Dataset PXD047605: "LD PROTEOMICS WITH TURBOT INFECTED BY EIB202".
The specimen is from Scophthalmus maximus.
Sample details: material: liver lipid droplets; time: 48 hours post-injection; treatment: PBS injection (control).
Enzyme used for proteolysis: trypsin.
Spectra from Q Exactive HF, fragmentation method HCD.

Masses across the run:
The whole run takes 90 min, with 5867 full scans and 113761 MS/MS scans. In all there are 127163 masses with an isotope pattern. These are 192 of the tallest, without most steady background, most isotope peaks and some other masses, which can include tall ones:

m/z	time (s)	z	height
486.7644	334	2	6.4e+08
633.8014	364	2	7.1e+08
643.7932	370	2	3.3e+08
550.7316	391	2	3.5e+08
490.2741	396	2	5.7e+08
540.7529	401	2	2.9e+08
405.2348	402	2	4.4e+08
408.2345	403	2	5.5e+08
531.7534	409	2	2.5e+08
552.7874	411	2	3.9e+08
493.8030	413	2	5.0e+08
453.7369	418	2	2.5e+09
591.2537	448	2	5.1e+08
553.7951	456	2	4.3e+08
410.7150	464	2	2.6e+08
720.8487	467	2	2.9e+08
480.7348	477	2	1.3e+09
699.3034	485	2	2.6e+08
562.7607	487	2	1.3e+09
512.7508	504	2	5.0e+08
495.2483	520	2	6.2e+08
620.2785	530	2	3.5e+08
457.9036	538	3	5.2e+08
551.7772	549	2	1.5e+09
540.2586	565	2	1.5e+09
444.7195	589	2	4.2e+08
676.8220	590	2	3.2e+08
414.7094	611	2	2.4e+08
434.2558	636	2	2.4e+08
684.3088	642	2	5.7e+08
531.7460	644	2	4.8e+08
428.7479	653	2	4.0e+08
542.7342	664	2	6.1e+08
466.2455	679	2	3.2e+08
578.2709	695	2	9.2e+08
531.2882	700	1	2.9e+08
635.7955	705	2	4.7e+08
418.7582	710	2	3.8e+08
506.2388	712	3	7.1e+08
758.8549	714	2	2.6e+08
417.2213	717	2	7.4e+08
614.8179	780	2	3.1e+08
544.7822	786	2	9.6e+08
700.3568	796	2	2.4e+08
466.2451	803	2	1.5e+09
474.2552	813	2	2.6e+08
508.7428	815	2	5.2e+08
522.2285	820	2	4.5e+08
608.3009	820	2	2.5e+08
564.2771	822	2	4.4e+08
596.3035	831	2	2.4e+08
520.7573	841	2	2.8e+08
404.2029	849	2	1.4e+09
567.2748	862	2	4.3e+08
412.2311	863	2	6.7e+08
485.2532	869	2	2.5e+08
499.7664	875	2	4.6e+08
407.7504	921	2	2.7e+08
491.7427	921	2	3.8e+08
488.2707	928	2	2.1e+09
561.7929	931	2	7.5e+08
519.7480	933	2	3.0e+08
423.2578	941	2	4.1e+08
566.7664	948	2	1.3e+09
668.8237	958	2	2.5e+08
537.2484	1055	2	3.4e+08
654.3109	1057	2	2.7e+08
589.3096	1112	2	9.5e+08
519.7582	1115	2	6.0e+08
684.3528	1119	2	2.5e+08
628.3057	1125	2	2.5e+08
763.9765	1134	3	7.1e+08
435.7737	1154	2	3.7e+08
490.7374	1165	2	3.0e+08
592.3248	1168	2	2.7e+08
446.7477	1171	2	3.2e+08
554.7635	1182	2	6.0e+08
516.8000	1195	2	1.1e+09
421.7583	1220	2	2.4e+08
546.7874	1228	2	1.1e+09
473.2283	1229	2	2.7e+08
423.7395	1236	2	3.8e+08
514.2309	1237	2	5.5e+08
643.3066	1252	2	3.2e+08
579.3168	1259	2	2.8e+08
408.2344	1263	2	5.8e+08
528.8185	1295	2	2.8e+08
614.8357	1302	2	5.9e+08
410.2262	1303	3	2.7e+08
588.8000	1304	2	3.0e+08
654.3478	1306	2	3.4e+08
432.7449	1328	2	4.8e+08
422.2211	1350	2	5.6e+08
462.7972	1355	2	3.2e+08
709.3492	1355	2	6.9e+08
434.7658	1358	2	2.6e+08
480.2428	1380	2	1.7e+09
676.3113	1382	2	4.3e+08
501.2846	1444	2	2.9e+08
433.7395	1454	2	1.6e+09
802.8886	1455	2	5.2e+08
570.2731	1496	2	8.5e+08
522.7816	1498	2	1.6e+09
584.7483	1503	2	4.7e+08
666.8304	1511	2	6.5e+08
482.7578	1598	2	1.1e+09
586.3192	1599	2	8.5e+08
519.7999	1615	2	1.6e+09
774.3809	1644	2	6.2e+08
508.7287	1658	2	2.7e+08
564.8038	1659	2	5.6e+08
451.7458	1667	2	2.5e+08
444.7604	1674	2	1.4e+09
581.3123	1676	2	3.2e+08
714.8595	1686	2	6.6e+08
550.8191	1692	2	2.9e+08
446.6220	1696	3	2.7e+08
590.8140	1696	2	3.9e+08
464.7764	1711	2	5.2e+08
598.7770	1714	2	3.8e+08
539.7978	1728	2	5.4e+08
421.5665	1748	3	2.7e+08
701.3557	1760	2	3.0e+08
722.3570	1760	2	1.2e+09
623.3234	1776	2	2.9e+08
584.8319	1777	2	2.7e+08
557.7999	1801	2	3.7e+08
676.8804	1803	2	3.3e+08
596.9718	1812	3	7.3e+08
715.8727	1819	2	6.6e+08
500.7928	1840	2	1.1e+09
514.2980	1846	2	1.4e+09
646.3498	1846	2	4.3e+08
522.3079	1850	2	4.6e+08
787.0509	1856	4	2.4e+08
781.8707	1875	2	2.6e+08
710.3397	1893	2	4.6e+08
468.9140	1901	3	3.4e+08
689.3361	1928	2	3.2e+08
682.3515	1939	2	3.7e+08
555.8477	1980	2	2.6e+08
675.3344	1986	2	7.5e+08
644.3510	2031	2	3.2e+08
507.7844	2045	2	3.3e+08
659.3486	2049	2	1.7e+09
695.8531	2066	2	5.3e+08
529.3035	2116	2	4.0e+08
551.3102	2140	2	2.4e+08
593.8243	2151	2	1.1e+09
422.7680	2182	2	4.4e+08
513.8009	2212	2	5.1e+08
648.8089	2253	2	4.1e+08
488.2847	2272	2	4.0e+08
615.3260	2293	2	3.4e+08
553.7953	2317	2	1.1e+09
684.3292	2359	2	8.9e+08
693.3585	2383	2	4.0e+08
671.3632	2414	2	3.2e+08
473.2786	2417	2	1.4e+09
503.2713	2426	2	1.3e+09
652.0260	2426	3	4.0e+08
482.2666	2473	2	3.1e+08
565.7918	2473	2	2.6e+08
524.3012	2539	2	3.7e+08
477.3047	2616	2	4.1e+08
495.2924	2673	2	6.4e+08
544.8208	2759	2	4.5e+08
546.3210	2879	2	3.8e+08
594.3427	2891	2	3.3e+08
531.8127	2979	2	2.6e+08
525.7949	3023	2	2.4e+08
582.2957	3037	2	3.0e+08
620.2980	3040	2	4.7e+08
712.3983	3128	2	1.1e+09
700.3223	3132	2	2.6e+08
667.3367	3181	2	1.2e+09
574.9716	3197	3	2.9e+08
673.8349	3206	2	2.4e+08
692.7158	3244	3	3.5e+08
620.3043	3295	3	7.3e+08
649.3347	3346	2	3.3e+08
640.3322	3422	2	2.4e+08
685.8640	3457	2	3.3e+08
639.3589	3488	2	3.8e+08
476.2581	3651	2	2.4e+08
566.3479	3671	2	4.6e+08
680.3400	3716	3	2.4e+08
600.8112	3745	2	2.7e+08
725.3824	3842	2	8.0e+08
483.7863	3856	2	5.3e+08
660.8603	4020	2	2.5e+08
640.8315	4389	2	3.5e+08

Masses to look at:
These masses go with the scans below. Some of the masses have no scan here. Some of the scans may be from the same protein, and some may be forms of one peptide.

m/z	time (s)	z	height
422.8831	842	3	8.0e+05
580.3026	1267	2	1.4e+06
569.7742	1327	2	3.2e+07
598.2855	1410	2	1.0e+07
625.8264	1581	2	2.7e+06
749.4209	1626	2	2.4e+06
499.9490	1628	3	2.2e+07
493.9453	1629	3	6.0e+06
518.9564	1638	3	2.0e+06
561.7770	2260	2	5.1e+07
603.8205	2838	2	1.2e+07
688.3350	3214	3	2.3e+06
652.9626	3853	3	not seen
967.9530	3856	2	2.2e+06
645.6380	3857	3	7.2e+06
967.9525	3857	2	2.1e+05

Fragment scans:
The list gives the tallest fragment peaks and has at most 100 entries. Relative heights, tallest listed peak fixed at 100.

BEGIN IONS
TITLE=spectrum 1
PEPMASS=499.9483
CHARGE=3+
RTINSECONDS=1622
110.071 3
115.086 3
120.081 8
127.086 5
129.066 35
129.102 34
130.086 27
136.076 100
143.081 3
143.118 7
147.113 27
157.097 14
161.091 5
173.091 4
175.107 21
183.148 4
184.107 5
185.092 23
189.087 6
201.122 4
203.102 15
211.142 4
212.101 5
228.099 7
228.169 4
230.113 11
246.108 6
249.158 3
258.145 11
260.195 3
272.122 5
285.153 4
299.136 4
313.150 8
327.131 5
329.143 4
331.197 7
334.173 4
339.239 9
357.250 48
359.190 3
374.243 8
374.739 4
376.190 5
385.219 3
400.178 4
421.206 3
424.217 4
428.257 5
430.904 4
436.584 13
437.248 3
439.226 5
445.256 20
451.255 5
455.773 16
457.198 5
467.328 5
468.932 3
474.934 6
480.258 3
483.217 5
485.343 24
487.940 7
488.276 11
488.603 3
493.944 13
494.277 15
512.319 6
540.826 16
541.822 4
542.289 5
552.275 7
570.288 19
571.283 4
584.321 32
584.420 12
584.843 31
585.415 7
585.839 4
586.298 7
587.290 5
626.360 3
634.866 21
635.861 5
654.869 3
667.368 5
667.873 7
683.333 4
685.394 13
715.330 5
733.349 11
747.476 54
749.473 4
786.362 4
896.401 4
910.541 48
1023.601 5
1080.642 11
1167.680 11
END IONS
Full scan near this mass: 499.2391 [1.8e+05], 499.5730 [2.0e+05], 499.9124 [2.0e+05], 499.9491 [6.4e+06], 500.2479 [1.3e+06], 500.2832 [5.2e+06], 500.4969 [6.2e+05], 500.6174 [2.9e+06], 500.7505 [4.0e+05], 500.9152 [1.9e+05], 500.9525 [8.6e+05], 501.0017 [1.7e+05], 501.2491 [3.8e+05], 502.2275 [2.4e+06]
Possible sequences:
1. GATTSGLYYVKPLK	secure, 99%
Fragment annotation: [(147.113, "y1+ +K"), (260.195, "y2+ +L"), (357.250, "y3+ +P"), (485.343, "y4+ +K"), (584.420, "y5+ +V"), (747.476, "y6+ +Y"), (374.243, "y6++"), (910.541, "y7+ +Y"), (455.773, "y7++"), (512.319, "y8++ +L"), (1080.642, "y9+ +G"), (540.826, "y9++"), (1167.680, "y10+ +S"), (634.866, "y11++ +T"), (685.394, "y12++ +T"), (129.066, "b2+ +GA"), (230.113, "b3+ +T"), (129.102, "y1-H2O+"), (130.086, "y1-NH3+"), (339.239, "y3-H2O+"), (626.360, "y11-NH3++"), (212.101, "b3-H2O+"), (313.150, "b4-H2O+"), (400.178, "b5-H2O+"), (570.288, "b7-H2O+"), (733.349, "b8-H2O+"), (667.368, "b13-H2O++"), (493.944, "precursor-H2O+++"), (494.277, "precursor-NH3+++"), (161.091, "internal TS-CO"), (173.091, "internal AT"), (175.107, "internal TT-CO"), (183.148, "internal PL-CO"), (185.092, "internal TT-H2O"), (189.087, "internal TS"), (203.102, "internal TT"), (211.142, "internal PL"), (228.099, "internal TSG-H2O"), (228.169, "internal VK"), (246.108, "internal TSG"), (258.145, "internal SGL"), (299.136, "internal YY-CO"), (327.131, "internal YY"), (359.190, "internal TSGL"), (421.206, "internal SGLY"), (136.076, "immonium Y"), (667.873, "b13-H2O++ isotope")]

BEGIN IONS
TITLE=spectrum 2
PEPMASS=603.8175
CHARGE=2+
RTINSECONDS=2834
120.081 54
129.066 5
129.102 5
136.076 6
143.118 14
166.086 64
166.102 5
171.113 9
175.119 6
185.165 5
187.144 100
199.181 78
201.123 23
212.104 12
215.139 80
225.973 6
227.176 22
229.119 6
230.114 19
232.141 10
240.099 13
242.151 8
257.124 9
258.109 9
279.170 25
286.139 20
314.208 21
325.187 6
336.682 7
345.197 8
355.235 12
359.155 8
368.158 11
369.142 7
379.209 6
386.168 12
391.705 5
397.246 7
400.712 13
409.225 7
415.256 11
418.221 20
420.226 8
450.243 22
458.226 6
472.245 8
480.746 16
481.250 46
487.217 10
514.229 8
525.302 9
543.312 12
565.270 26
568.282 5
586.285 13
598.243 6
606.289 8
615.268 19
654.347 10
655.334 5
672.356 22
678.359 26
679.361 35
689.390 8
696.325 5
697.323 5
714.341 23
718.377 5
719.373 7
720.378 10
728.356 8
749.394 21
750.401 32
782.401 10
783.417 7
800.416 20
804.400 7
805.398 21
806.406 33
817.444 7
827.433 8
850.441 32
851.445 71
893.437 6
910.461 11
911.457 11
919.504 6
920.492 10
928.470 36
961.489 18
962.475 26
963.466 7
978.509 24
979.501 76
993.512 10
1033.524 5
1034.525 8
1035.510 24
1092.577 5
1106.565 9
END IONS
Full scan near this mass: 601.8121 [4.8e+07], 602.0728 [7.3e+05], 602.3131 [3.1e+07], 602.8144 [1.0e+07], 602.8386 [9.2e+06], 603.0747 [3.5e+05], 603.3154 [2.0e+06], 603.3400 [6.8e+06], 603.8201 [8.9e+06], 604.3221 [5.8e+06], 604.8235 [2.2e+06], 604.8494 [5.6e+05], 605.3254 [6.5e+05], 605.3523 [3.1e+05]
Possible sequences:
1. TIVTQEQQIF	probable, 90%
Fragment annotation: [(166.086, "y1+ +F"), (279.170, "y2+ +I"), (893.437, "y7+"), (215.139, "b2+ +TI"), (314.208, "b3+ +V"), (415.256, "b4+ +T"), (543.312, "b5+ +Q"), (672.356, "b6+ +E"), (800.416, "b7+ +Q"), (928.470, "b8+ +Q"), (397.246, "b4-H2O+"), (525.302, "b5-H2O+"), (654.347, "b6-H2O+"), (655.334, "b6-NH3+"), (782.401, "b7-H2O+"), (910.461, "b8-H2O+"), (187.144, "a2+"), (359.155, "internal TQE"), (368.158, "internal QEQ-H2O"), (386.168, "internal QEQ"), (458.226, "internal VTQE"), (487.217, "internal TQEQ"), (514.229, "internal QEQQ"), (120.081, "immonium F"), (911.457, "b8-H2O+ isotope")]

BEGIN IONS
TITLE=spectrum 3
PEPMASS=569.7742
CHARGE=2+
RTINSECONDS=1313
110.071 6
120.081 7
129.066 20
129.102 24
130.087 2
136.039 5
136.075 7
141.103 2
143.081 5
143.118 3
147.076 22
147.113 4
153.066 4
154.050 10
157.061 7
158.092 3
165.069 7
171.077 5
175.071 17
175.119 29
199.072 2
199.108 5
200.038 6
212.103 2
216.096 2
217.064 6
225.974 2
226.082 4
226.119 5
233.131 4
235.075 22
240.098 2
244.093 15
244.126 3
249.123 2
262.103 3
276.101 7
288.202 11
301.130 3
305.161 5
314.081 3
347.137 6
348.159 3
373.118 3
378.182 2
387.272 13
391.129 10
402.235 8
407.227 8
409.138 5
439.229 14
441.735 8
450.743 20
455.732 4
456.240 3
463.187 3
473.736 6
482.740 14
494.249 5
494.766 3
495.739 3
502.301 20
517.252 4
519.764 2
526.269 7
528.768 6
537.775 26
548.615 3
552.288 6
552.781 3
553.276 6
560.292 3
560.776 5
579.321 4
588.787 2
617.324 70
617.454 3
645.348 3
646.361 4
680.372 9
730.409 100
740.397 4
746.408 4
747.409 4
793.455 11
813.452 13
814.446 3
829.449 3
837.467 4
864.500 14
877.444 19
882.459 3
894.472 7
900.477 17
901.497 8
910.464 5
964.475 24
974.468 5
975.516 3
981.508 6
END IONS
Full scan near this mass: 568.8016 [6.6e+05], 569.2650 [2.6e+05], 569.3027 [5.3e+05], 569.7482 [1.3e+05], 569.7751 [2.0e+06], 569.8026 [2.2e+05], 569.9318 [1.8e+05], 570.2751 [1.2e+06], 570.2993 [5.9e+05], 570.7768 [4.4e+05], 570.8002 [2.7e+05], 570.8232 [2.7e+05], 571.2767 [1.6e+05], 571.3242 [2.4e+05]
Possible sequences:
1. SSSM[+15.9949]LDDVIR	secure, 99%
Fragment annotation: [(175.119, "y1+ +R"), (288.202, "y2+ +I"), (387.272, "y3+ +V"), (502.301, "y4+ +D"), (617.324, "y5+ +D"), (730.409, "y6+ +L"), (877.444, "y7+ +M[+15.9949]"), (439.229, "y7++"), (964.475, "y8+ +S"), (482.740, "y8++"), (175.071, "b2+ +SS"), (262.103, "b3+ +S"), (409.138, "b4+ +M[+15.9949]"), (158.092, "y1-NH3+"), (407.227, "y7-CH4SO++"), (900.477, "y8-CH4SO+"), (450.743, "y8-CH4SO++"), (473.736, "y8-H2O++"), (517.252, "y9-H2O++"), (157.061, "b2-H2O+"), (244.093, "b3-H2O+"), (391.129, "b4-H2O+"), (147.076, "a2+"), (537.775, "precursor-CH4SO++"), (217.064, "internal SM[+15.9949]-H2O"), (235.075, "internal SM[+15.9949]"), (348.159, "internal SM[+15.9949]L"), (463.187, "internal SM[+15.9949]LD")]
Another precursor seems to contribute: M[+15.9949]QALTYLQR [z=2] - b2+ 276.101, b3+ 347.137, y4+ 579.321, y5+ 680.372, y6+ 793.455

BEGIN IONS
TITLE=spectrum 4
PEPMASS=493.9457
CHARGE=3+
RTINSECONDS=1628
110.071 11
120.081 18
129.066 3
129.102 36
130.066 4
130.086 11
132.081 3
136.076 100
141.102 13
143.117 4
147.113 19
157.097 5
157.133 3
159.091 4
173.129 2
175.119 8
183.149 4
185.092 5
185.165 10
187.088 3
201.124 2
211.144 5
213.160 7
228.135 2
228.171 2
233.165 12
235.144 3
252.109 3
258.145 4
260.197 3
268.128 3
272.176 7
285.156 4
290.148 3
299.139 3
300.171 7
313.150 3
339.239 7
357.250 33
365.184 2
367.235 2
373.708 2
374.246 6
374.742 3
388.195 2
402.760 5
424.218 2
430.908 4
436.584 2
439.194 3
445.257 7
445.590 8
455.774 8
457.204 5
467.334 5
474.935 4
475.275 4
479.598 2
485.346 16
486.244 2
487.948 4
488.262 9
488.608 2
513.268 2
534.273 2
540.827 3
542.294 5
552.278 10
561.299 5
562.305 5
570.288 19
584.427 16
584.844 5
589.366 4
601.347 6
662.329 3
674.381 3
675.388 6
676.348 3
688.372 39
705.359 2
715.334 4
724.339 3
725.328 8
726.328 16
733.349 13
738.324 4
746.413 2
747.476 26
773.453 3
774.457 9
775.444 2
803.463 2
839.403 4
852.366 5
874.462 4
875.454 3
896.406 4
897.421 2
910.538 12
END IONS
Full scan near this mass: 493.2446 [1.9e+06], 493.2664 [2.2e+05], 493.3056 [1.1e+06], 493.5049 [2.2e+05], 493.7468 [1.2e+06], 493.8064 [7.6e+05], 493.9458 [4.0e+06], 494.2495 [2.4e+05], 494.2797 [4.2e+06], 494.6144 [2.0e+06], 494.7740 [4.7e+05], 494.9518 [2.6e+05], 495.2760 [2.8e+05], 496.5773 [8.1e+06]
Possible sequences:
1. GAT[-18.0106]TSGLYYVKPLK	outside chance, 30%
2. GATT[-18.0106]SGLYYVKPLK	outside chance, 30%
3. GATTS[-18.0106]GLYYVKPLK	outside chance, 25%
Fragment annotation (top candidate): [(147.113, "y1+ +K"), (260.197, "y2+ +L"), (357.250, "y3+ +P"), (485.346, "y4+ +K"), (747.476, "y6+ +YV"), (374.246, "y6++"), (910.538, "y7+ +Y"), (455.774, "y7++"), (540.827, "y9++ +GL"), (474.935, "y13+++"), (129.066, "b2+ +GA"), (313.150, "b4+ +T[-18.0106]T"), (457.204, "b6+ +SG"), (570.288, "b7+ +L"), (733.349, "b8+ +Y"), (896.406, "b9+ +Y"), (129.102, "y1-H2O+"), (130.086, "y1-NH3+"), (339.239, "y3-H2O+"), (467.334, "y4-H2O+"), (439.194, "b6-H2O+"), (552.278, "b7-H2O+"), (715.334, "b8-H2O+"), (285.156, "a4+"), (542.294, "a7+"), (705.359, "a8+"), (157.097, "internal T[-18.0106]T-CO"), (183.149, "internal PL-CO"), (185.092, "internal T[-18.0106]T"), (211.144, "internal PL"), (228.171, "internal VK"), (258.145, "internal SGL"), (136.076, "immonium Y"), (475.275, "y13+++ isotope")]

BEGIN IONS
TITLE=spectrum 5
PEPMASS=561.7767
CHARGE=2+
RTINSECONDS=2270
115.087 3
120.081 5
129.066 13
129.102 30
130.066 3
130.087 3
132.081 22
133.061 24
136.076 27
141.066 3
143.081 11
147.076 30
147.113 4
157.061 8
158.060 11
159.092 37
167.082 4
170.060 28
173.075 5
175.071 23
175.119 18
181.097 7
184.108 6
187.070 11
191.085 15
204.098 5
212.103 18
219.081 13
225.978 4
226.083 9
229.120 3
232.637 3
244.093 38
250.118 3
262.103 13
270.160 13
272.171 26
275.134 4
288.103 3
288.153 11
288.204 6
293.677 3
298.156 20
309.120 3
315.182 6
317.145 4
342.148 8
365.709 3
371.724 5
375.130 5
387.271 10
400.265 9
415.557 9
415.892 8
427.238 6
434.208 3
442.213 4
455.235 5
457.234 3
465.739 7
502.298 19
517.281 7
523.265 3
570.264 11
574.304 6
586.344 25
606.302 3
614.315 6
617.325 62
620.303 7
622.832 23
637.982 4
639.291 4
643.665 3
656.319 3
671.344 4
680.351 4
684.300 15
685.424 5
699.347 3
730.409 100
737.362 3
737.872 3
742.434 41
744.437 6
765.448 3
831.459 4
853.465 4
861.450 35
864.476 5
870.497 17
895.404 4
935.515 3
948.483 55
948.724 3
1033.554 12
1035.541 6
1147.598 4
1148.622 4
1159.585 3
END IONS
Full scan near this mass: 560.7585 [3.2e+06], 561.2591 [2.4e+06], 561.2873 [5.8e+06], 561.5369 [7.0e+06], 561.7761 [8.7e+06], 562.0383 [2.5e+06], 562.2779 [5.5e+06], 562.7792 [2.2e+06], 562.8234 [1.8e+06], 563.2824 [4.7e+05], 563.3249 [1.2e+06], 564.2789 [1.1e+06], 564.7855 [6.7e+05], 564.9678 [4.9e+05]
Against scan 3, this peptide measures about 15.99 Da lighter. Recurring here: that scan's b2+, b3+, y1+, y2+, y3+, y4+, y5+ and y6+. Shifted by that mass: scan 3's y7+ to 861.450, y8+ to 948.483.
Possible sequences:
1. SSSMLDDVIR	secure, 99%
Fragment annotation: [(175.119, "y1+ +R"), (288.204, "y2+ +I"), (387.271, "y3+ +V"), (502.298, "y4+ +D"), (617.325, "y5+ +D"), (730.409, "y6+ +L"), (365.709, "y6++"), (861.450, "y7+ +M"), (948.483, "y8+ +S"), (175.071, "b2+ +SS"), (262.103, "b3+ +S"), (465.739, "y8-H2O++"), (157.061, "b2-H2O+"), (244.093, "b3-H2O+"), (375.130, "b4-H2O+"), (147.076, "a2+")]
Another precursor seems to contribute: WKPPM[+15.9949]IDNPNYQGVWKPR [z=4] - y2+ 272.171, b2+ 315.182, y3+ 400.265, y4+ 586.344, b5+ 656.319, y6+ 742.434, y7+ 870.497, y8+ 1033.554, y9+ 1147.598

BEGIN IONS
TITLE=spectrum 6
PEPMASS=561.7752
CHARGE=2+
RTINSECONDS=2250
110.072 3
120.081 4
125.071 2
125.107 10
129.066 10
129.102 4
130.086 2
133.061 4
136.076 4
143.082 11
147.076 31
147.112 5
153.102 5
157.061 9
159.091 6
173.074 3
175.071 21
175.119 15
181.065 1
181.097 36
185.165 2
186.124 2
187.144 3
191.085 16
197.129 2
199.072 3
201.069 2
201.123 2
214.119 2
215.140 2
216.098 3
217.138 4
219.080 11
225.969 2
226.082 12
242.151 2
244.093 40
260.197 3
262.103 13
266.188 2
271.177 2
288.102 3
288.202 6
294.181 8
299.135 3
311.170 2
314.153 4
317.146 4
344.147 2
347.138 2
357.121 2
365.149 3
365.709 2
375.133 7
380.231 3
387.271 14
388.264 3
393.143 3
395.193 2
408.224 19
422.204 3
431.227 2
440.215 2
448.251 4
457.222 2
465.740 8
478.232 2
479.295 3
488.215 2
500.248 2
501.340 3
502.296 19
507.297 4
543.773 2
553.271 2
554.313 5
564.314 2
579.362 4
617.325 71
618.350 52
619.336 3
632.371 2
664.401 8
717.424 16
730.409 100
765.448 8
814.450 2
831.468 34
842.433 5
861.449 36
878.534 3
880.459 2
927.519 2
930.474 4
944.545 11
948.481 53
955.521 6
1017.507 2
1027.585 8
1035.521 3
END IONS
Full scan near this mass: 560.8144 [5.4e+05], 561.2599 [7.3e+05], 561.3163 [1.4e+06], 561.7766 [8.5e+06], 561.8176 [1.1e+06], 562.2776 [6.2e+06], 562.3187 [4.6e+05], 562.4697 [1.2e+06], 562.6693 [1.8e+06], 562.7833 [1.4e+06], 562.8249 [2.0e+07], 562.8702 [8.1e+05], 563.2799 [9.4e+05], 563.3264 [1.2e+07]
The same precursor as scan 5 and at about the same time. Recurring here: scan 5's y2+, y3+, y4+, y5+, y6+, y6++, y7+ and y8+.
Possible sequences:
1. SSSMLDDVIR	secure, 99%
Fragment annotation: [(175.119, "y1+ +R"), (288.202, "y2+ +I"), (387.271, "y3+ +V"), (502.296, "y4+ +D"), (617.325, "y5+ +D"), (730.409, "y6+ +L"), (365.709, "y6++"), (861.449, "y7+ +M"), (431.227, "y7++"), (948.481, "y8+ +S"), (1035.521, "y9+ +S"), (175.071, "b2+ +SS"), (262.103, "b3+ +S"), (393.143, "b4+ +M"), (271.177, "y2-NH3+"), (930.474, "y8-H2O+"), (465.740, "y8-H2O++"), (1017.507, "y9-H2O+"), (157.061, "b2-H2O+"), (244.093, "b3-H2O+"), (375.133, "b4-H2O+"), (488.215, "b5-H2O+"), (147.076, "a2+"), (365.149, "a4+"), (191.085, "internal SM-CO"), (201.069, "internal SM-H2O"), (219.080, "internal SM"), (344.147, "internal LDD")]
Another precursor seems to contribute: ENLTYLQLK [z=2] - y1+ 147.112, y2+ 260.197, y4+ 501.340, y5+ 664.401, y6+ 765.448, y7+ 878.534

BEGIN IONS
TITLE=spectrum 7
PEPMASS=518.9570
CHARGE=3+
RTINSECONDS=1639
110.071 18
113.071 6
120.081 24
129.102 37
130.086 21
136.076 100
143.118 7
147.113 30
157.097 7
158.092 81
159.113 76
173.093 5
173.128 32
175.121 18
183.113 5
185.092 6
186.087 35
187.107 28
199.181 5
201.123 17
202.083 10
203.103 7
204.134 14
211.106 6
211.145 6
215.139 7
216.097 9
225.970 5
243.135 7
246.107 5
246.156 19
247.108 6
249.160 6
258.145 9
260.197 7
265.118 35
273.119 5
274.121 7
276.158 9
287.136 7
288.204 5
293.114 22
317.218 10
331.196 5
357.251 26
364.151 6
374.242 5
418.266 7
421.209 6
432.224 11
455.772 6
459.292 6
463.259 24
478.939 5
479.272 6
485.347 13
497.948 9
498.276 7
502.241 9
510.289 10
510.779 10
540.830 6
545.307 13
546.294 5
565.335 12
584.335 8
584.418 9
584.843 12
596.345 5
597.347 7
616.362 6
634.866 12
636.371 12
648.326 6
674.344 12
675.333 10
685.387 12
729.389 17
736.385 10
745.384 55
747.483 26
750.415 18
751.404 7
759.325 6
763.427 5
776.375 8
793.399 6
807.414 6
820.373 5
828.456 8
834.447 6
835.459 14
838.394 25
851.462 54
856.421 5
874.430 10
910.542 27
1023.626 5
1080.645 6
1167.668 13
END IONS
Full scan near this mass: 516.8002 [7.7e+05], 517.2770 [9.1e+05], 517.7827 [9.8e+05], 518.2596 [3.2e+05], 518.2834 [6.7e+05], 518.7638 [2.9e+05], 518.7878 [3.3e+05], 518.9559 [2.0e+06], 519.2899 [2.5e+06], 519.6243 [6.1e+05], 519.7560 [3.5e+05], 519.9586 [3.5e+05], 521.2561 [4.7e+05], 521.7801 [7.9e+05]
Relative to scan 1, the neutral mass is about 57.03 Da heavier. Recurring here: scan 1's y6++, y7+, y7++, y9+, y9++, y10+, y11++ and y12++. Shifted by that mass: that scan's b2+ to 186.087, b3+ to 287.136.
Possible sequences:
1. [+57.0215]-GATTSGLYYVKPLK	favoured, 65%
Fragment annotation: [(147.113, "y1+ +K"), (260.197, "y2+ +L"), (357.251, "y3+ +P"), (485.347, "y4+ +K"), (584.418, "y5+ +V"), (747.483, "y6+ +Y"), (374.242, "y6++"), (910.542, "y7+ +Y"), (455.772, "y7++"), (1023.626, "y8+ +L"), (1080.645, "y9+ +G"), (540.830, "y9++"), (1167.668, "y10+ +S"), (584.335, "y10++"), (634.866, "y11++ +T"), (685.387, "y12++ +T"), (186.087, "b2+ +[+57.0215]-GA"), (287.136, "b3+ +T"), (648.326, "b12++"), (129.102, "y1-H2O+"), (130.086, "y1-NH3+"), (158.092, "a2+"), (246.107, "internal TSG"), (258.145, "internal SGL"), (421.209, "internal SGLY"), (136.076, "immonium Y")]

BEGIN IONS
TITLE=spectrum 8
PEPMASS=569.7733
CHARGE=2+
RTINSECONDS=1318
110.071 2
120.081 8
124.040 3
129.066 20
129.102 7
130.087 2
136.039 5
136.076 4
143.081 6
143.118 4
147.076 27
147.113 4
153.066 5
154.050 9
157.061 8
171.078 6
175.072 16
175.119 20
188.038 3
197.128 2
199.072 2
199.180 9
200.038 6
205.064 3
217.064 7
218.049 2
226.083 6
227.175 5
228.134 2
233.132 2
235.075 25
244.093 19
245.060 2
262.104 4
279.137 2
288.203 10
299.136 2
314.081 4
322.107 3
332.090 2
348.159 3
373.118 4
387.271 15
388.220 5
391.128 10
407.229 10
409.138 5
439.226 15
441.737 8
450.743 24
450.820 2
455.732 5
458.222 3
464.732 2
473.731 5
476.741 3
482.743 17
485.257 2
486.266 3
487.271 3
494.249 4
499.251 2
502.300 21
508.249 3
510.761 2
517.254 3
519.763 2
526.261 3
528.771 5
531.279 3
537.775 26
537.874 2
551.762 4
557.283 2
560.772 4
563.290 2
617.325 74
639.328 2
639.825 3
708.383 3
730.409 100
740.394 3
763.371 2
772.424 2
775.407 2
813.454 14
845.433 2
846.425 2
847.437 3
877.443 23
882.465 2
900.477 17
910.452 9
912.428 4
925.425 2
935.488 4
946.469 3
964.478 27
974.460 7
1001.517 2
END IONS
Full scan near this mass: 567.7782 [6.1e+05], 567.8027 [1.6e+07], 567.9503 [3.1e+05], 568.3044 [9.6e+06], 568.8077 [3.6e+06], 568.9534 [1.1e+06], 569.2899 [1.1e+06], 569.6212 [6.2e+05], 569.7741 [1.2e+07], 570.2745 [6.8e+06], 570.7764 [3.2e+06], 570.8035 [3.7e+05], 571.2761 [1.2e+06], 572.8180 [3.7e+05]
Same precursor as scan 3 and at about the same time. Recurring here: scan 3's y3+, y4+, y5+, y6+, y7+, y7++, y8+ and y8++.
Possible sequences:
1. SSSM[+15.9949]LDDVIR	secure, 99%
Fragment annotation: [(175.119, "y1+ +R"), (288.203, "y2+ +I"), (387.271, "y3+ +V"), (502.300, "y4+ +D"), (617.325, "y5+ +D"), (730.409, "y6+ +L"), (877.443, "y7+ +M[+15.9949]"), (439.226, "y7++"), (964.478, "y8+ +S"), (482.743, "y8++"), (526.261, "y9++ +S"), (175.072, "b2+ +SS"), (262.104, "b3+ +S"), (409.138, "b4+ +M[+15.9949]"), (407.229, "y7-CH4SO++"), (900.477, "y8-CH4SO+"), (946.469, "y8-H2O+"), (450.743, "y8-CH4SO++"), (517.254, "y9-H2O++"), (157.061, "b2-H2O+"), (244.093, "b3-H2O+"), (391.128, "b4-H2O+"), (458.222, "b5-CH4SO+"), (147.076, "a2+"), (537.775, "precursor-CH4SO++"), (560.772, "precursor-H2O++"), (217.064, "internal SM[+15.9949]-H2O"), (235.075, "internal SM[+15.9949]"), (322.107, "internal SSM[+15.9949]"), (348.159, "internal SM[+15.9949]L")]

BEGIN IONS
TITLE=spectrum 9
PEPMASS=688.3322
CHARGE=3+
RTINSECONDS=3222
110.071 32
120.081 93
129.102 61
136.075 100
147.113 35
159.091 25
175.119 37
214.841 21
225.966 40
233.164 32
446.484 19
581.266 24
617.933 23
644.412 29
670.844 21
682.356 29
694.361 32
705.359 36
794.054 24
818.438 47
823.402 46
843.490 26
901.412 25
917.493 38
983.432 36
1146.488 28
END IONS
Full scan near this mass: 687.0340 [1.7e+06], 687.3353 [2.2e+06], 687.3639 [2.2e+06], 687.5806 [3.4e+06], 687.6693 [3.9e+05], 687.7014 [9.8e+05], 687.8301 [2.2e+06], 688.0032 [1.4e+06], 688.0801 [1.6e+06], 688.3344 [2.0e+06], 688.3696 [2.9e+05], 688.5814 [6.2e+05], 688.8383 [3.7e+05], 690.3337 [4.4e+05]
Possible sequences:
1. KATEQFLVYC[+57.0215]EIDSFGR	secure, 99%
Fragment annotation: [(175.119, "y1+ +R"), (581.266, "y5+"), (694.361, "y6+ +I"), (823.402, "y7+ +E"), (983.432, "y8+ +C[+57.0215]"), (1146.488, "y9+ +Y"), (705.359, "b6+"), (818.438, "b7+ +L"), (917.493, "b8+ +V"), (120.081, "immonium F"), (136.075, "immonium Y")]

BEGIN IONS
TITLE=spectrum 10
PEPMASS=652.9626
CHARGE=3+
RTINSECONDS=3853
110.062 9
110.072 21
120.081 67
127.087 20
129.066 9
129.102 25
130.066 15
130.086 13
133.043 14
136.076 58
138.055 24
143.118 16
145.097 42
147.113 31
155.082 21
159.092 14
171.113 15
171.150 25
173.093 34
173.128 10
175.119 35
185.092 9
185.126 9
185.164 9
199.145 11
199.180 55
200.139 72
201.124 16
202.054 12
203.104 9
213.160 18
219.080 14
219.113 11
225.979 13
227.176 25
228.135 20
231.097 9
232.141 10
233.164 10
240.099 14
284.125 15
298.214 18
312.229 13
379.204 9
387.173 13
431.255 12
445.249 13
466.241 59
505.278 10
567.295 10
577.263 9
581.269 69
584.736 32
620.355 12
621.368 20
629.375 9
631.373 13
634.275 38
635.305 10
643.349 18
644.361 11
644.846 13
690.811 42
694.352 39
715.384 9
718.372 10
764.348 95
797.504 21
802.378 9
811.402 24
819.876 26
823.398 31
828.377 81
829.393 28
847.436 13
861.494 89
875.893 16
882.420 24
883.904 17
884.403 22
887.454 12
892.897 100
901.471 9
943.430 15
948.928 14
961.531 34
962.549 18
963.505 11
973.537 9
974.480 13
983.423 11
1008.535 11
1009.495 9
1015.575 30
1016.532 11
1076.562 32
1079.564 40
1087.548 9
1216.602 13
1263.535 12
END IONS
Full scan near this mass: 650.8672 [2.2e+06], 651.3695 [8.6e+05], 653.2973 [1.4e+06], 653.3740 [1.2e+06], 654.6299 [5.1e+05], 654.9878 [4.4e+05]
Possible sequences: unidentified

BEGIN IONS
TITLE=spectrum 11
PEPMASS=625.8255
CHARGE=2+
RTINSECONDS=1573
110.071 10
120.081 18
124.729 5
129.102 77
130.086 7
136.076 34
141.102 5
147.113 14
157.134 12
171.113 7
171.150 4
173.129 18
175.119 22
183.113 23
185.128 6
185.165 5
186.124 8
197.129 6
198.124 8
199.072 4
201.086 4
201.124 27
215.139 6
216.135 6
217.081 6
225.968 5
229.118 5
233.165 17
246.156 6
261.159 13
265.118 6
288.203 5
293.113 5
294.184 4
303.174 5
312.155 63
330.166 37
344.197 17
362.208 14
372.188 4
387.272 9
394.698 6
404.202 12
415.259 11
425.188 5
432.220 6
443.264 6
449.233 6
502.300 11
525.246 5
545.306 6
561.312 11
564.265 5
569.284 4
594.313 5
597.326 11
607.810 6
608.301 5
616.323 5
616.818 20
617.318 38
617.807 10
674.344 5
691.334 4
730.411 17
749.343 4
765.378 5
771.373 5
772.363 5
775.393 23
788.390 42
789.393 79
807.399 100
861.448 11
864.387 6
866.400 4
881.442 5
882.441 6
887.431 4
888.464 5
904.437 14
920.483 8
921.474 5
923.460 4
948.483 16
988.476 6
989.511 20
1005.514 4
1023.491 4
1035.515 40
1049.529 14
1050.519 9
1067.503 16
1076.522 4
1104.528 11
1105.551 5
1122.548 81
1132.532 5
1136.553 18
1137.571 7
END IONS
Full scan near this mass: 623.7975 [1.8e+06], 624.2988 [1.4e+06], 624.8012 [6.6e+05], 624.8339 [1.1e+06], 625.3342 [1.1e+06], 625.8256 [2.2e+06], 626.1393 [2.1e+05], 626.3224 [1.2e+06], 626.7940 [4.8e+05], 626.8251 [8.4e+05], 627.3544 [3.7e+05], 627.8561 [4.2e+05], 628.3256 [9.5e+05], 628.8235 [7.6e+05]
Compared with scan 5, this peptide measures about 128.10 Da heavier. Recurring here: that scan's y1+, y2+, y3+, y4+, y5+, y6+, y7+ and y8+.
Possible sequences:
1. KSSSMLDDVIR	secure, 99%
Fragment annotation: [(175.119, "y1+ +R"), (288.203, "y2+ +I"), (387.272, "y3+ +V"), (502.300, "y4+ +D"), (617.318, "y5+ +D"), (730.411, "y6+ +L"), (861.448, "y7+ +M"), (948.483, "y8+ +S"), (1035.515, "y9+ +S"), (1122.548, "y10+ +S"), (216.135, "b2+ +KS"), (749.343, "b7+"), (864.387, "b8+ +D"), (1076.522, "b10+ +VI"), (1104.528, "y10-H2O+"), (198.124, "b2-H2O+"), (372.188, "b4-H2O+"), (616.818, "precursor-H2O++")]
Another precursor seems to contribute: ALYETELADAR [z=2] - b2+ 185.128, y2+ 246.156, y4+ 432.220, y5+ 545.306, y6+ 674.344, y7+ 775.393, y8+ 904.437, y9+ 1067.503

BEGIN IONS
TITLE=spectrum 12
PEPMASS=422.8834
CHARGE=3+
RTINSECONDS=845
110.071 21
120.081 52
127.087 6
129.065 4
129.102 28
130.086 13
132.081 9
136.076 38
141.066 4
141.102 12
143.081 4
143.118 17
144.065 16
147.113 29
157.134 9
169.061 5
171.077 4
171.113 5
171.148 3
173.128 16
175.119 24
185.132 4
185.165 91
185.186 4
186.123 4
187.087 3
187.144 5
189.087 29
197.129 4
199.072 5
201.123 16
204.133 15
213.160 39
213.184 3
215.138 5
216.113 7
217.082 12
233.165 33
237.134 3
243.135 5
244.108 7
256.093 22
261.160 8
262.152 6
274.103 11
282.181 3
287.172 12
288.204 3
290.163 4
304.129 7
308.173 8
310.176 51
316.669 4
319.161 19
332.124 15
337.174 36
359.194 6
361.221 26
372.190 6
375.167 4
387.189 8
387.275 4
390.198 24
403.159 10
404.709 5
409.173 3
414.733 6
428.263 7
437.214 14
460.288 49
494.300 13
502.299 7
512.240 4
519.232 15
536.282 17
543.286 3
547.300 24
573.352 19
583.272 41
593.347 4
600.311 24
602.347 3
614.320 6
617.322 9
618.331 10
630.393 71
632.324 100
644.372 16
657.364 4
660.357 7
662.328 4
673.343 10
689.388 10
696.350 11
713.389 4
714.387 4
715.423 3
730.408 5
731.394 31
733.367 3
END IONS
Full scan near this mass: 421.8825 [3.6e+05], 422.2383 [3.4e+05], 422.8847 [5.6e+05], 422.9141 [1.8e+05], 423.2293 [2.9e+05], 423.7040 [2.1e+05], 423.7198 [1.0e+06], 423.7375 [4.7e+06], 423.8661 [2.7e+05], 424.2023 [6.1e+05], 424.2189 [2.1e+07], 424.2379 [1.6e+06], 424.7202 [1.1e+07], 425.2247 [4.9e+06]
Possible sequences: none found

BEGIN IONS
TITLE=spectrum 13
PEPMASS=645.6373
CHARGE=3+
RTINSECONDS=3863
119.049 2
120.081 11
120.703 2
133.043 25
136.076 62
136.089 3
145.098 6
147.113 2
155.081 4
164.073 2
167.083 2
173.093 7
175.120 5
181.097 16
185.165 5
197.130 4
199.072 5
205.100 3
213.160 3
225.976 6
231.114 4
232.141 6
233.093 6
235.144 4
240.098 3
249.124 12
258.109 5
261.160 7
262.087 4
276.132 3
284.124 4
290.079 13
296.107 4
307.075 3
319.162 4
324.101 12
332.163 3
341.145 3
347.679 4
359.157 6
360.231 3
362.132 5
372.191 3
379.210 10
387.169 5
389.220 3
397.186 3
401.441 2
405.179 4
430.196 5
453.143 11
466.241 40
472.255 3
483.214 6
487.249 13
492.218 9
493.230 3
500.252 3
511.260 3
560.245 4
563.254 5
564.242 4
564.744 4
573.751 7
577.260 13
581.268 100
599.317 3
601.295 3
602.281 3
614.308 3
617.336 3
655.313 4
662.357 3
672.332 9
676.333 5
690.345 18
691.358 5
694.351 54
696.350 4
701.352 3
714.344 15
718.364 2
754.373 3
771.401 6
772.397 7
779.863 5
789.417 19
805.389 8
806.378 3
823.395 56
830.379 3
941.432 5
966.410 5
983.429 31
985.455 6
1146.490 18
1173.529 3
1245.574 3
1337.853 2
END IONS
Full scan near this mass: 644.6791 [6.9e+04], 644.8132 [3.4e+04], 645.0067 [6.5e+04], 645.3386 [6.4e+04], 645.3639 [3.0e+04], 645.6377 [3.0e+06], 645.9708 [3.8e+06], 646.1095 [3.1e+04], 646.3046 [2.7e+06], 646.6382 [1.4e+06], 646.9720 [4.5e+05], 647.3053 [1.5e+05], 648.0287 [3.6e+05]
Relative to scan 9, this peptide measures about 128.08 Da lighter. Shared peaks include scan 9's y1+, y5+, y6+, y7+, y8+ and y9+. Shifted by that mass: that scan's b6+ to 577.260 (b5+ here), b7+ to 690.345 (b6+ here), b8+ to 789.417 (b7+ here).
Possible sequences:
1. ATEQFLVYC[+57.0215]EIDSFGR	secure, 99%
Fragment annotation: [(175.120, "y1+ +R"), (232.141, "y2+ +G"), (379.210, "y3+ +F"), (466.241, "y4+ +S"), (581.268, "y5+ +D"), (694.351, "y6+ +I"), (347.679, "y6++"), (823.395, "y7+ +E"), (983.429, "y8+ +C[+57.0215]"), (492.218, "y8++"), (1146.490, "y9+ +Y"), (573.751, "y9++"), (1245.574, "y10+ +V"), (173.093, "b2+ +AT"), (430.196, "b4+ +EQ"), (577.260, "b5+ +F"), (690.345, "b6+ +L"), (789.417, "b7+ +V"), (563.254, "y5-H2O+"), (564.242, "y5-NH3+"), (676.333, "y6-H2O+"), (805.389, "y7-H2O+"), (806.378, "y7-NH3+"), (966.410, "y8-NH3+"), (483.214, "y8-H2O++"), (564.744, "y9-H2O++"), (155.081, "b2-H2O+"), (284.124, "b3-H2O+"), (560.245, "b5-NH3+"), (672.332, "b6-H2O+"), (771.401, "b7-H2O+"), (772.397, "b7-NH3+"), (145.098, "a2+"), (185.165, "internal LV-CO"), (213.160, "internal LV"), (240.098, "internal EQ-H2O"), (258.109, "internal EQ"), (261.160, "internal FL"), (262.087, "internal C[+57.0215]E-CO"), (276.132, "internal QF"), (290.079, "internal C[+57.0215]E"), (296.107, "internal YC[+57.0215]-CO"), (324.101, "internal YC[+57.0215]"), (341.145, "internal TEQ-H2O"), (359.157, "internal TEQ"), (360.231, "internal FLV"), (387.169, "internal EQF-H2O"), (389.220, "internal QFL"), (405.179, "internal EQF"), (453.143, "internal YC[+57.0215]E"), (120.081, "immonium F"), (133.043, "immonium C(cam)"), (136.076, "immonium Y")]

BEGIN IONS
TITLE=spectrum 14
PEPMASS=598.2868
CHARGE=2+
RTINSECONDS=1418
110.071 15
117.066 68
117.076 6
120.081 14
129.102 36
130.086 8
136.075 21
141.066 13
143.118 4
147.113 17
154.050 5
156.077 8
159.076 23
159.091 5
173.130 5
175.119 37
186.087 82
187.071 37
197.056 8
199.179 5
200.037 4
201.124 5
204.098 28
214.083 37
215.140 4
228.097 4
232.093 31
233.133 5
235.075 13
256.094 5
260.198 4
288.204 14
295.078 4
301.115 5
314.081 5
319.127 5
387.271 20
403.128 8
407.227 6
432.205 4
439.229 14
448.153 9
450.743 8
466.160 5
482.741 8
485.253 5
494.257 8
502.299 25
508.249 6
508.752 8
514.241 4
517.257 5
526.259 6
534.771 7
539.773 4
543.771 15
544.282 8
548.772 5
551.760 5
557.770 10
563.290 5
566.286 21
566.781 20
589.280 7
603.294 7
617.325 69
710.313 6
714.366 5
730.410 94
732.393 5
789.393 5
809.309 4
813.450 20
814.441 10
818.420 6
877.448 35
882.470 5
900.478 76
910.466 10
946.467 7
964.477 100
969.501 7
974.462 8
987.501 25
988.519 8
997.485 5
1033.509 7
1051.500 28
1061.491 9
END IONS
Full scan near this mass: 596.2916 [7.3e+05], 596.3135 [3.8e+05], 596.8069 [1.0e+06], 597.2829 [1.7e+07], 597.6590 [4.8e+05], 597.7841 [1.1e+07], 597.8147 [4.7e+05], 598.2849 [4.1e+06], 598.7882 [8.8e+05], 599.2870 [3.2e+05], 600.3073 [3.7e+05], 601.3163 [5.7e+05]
Against scan 3, this peptide measures about 57.03 Da heavier. Shared peaks include that scan's y3+, y4+, y5+, y6+, y7+, y7++, y8+ and y8++. Shifted by that mass: that scan's b2+ to 232.093, b3+ to 319.127, b4+ to 466.160.
Possible sequences:
1. [+57.0215]-SSSM[+15.9949]LDDVIR	favoured, 75%
Fragment annotation: [(175.119, "y1+ +R"), (288.204, "y2+ +I"), (387.271, "y3+ +V"), (502.299, "y4+ +D"), (617.325, "y5+ +D"), (730.410, "y6+ +L"), (877.448, "y7+ +M[+15.9949]"), (439.229, "y7++"), (964.477, "y8+ +S"), (482.741, "y8++"), (1051.500, "y9+ +S"), (526.259, "y9++"), (232.093, "b2+ +[+57.0215]-SS"), (319.127, "b3+ +S"), (466.160, "b4+ +M[+15.9949]"), (813.450, "y7-CH4SO+"), (407.227, "y7-CH4SO++"), (900.478, "y8-CH4SO+"), (946.467, "y8-H2O+"), (450.743, "y8-CH4SO++"), (1033.509, "y9-H2O+"), (494.257, "y9-CH4SO++"), (517.257, "y9-H2O++"), (214.083, "b2-H2O+"), (301.115, "b3-H2O+"), (448.153, "b4-H2O+"), (117.066, "a1+"), (204.098, "a2+"), (566.286, "precursor-CH4SO++"), (589.280, "precursor-H2O++"), (235.075, "internal SM[+15.9949]")]

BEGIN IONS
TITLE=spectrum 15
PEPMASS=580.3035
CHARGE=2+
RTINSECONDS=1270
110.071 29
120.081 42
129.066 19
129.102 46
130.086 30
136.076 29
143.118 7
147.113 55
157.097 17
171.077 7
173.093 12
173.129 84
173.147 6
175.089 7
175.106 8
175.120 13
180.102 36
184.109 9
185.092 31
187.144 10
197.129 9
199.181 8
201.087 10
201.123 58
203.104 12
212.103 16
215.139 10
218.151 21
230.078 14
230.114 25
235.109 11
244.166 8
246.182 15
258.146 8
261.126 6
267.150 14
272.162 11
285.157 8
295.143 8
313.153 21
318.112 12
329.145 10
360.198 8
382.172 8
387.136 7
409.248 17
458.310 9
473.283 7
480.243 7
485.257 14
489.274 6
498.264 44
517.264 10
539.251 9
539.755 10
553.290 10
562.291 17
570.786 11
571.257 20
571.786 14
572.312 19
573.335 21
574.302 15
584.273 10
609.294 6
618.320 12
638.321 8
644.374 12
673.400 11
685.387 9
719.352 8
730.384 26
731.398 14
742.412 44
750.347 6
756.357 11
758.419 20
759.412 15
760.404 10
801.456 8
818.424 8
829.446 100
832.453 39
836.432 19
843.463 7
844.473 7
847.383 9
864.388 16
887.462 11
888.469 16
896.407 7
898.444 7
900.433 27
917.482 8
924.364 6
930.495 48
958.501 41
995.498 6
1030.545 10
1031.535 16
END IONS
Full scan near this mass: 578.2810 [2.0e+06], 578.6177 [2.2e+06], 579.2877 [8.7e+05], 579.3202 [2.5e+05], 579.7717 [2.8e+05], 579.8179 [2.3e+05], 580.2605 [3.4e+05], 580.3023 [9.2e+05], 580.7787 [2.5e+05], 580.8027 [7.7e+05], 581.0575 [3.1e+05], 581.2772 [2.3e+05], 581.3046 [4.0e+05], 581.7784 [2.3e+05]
Against scan 1, this peptide measures about 338.23 Da lighter. Recurring here: scan 1's b2+, b3+ and y1+. Moved by the same mass: scan 1's y5+ to 246.182 (y2+ here), y6+ to 409.248 (y3+ here), y7+ to 572.312 (y4+ here), y9+ to 742.412 (y6+ here), y10+ to 829.446 (y7+ here).
Possible sequences:
1. GATTSGLYYVK	secure, 99%
Fragment annotation: [(147.113, "y1+ +K"), (246.182, "y2+ +V"), (409.248, "y3+ +Y"), (572.312, "y4+ +Y"), (685.387, "y5+ +L"), (742.412, "y6+ +G"), (829.446, "y7+ +S"), (930.495, "y8+ +T"), (1031.535, "y9+ +T"), (129.066, "b2+ +GA"), (230.114, "b3+ +T"), (129.102, "y1-H2O+"), (130.086, "y1-NH3+"), (212.103, "b3-H2O+"), (313.153, "b4-H2O+"), (896.407, "b9-H2O+"), (995.498, "b10-H2O+"), (571.786, "precursor-NH3++"), (258.146, "internal SGL"), (136.076, "immonium Y")]

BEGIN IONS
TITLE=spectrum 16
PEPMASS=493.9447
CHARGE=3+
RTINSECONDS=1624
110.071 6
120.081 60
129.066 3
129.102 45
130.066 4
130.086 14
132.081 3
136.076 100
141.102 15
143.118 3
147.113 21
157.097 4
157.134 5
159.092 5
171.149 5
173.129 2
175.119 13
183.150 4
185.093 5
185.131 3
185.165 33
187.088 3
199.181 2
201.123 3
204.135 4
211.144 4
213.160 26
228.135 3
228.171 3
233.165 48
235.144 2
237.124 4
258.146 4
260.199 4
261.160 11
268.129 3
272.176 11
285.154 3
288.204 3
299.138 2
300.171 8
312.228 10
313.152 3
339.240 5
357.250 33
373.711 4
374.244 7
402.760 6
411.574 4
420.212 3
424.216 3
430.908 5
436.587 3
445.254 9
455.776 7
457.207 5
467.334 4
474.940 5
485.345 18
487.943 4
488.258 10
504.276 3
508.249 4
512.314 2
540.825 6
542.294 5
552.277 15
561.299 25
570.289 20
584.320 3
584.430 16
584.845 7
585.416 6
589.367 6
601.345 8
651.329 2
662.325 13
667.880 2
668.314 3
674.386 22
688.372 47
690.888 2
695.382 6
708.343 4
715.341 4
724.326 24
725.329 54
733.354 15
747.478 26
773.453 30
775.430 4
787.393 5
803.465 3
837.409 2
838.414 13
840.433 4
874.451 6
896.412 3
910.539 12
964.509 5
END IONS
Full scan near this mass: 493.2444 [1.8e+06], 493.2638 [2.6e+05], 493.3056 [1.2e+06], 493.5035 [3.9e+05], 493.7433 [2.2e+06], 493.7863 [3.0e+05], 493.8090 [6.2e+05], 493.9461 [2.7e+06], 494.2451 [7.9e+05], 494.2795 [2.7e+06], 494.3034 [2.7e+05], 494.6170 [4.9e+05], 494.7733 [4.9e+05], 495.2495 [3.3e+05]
Possible sequences:
1. GAT[-18.0106]TSGLYYVKPLK	outside chance, 30%
2. GATT[-18.0106]SGLYYVKPLK	outside chance, 30%
3. GATTS[-18.0106]GLYYVKPLK	outside chance, 25%
Fragment annotation (top candidate): [(147.113, "y1+ +K"), (260.199, "y2+ +L"), (357.250, "y3+ +P"), (485.345, "y4+ +K"), (747.478, "y6+ +YV"), (374.244, "y6++"), (910.539, "y7+ +Y"), (455.776, "y7++"), (512.314, "y8++ +L"), (540.825, "y9++ +G"), (474.940, "y13+++"), (129.066, "b2+ +GA"), (313.152, "b4+ +T[-18.0106]T"), (457.207, "b6+ +SG"), (570.289, "b7+ +L"), (733.354, "b8+ +Y"), (896.412, "b9+ +Y"), (129.102, "y1-H2O+"), (130.086, "y1-NH3+"), (339.240, "y3-H2O+"), (467.334, "y4-H2O+"), (667.880, "y12-NH3++"), (552.277, "b7-H2O+"), (715.341, "b8-H2O+"), (285.154, "a4+"), (542.294, "a7+"), (487.943, "precursor-H2O+++"), (258.146, "internal SGL"), (136.076, "immonium Y")]

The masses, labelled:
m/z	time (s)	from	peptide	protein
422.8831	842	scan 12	unlabelled	-
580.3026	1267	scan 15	GATTSGLYYVK	Putative fibrinogen gamma chain (A0A2U9BMP2)
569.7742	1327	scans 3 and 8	SSSM[+15.9949]LDDVIR	Putative fibrinogen gamma chain (A0A2U9BMP2)
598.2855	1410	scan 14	[+57.0215]-SSSM[+15.9949]LDDVIR (uncertain)	Putative fibrinogen gamma chain (A0A2U9BMP2), if the peptide is right
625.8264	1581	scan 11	KSSSMLDDVIR	Putative fibrinogen gamma chain (A0A2U9BMP2)
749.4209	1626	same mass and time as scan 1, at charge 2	GATTSGLYYVKPLK	Putative fibrinogen gamma chain (A0A2U9BMP2)
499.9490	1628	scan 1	GATTSGLYYVKPLK	Putative fibrinogen gamma chain (A0A2U9BMP2)
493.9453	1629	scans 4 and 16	GAT[-18.0106]TSGLYYVKPLK (site uncertain)	Putative fibrinogen gamma chain (A0A2U9BMP2)
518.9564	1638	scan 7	[+57.0215]-GATTSGLYYVKPLK (uncertain)	Putative fibrinogen gamma chain (A0A2U9BMP2), if the peptide is right
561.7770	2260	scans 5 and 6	SSSMLDDVIR	Putative fibrinogen gamma chain (A0A2U9BMP2)
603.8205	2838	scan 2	TIVTQEQQIF	Putative fibrinogen gamma chain (A0A2U9BMP2)
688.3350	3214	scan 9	KATEQFLVYC[+57.0215]EIDSFGR	Putative fibrinogen gamma chain (A0A2U9BMP2)
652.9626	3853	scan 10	unlabelled	-
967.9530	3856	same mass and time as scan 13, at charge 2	ATEQFLVYC[+57.0215]EIDSFGR	Putative fibrinogen gamma chain (A0A2U9BMP2)
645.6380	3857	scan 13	ATEQFLVYC[+57.0215]EIDSFGR	Putative fibrinogen gamma chain (A0A2U9BMP2)
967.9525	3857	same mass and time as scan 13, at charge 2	ATEQFLVYC[+57.0215]EIDSFGR	Putative fibrinogen gamma chain (A0A2U9BMP2)

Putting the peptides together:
- Scans 1, 2, 3, 4, 5, 6, 8, 9, 11, 13, 15 and 16: 7 peptides of Putative fibrinogen gamma chain (SMAX5B_011451, A0A2U9BMP2). These scans cover residues 105-115, 119-128 and 180-209 of its 431 residues. Scans 7 and 14 may belong here too.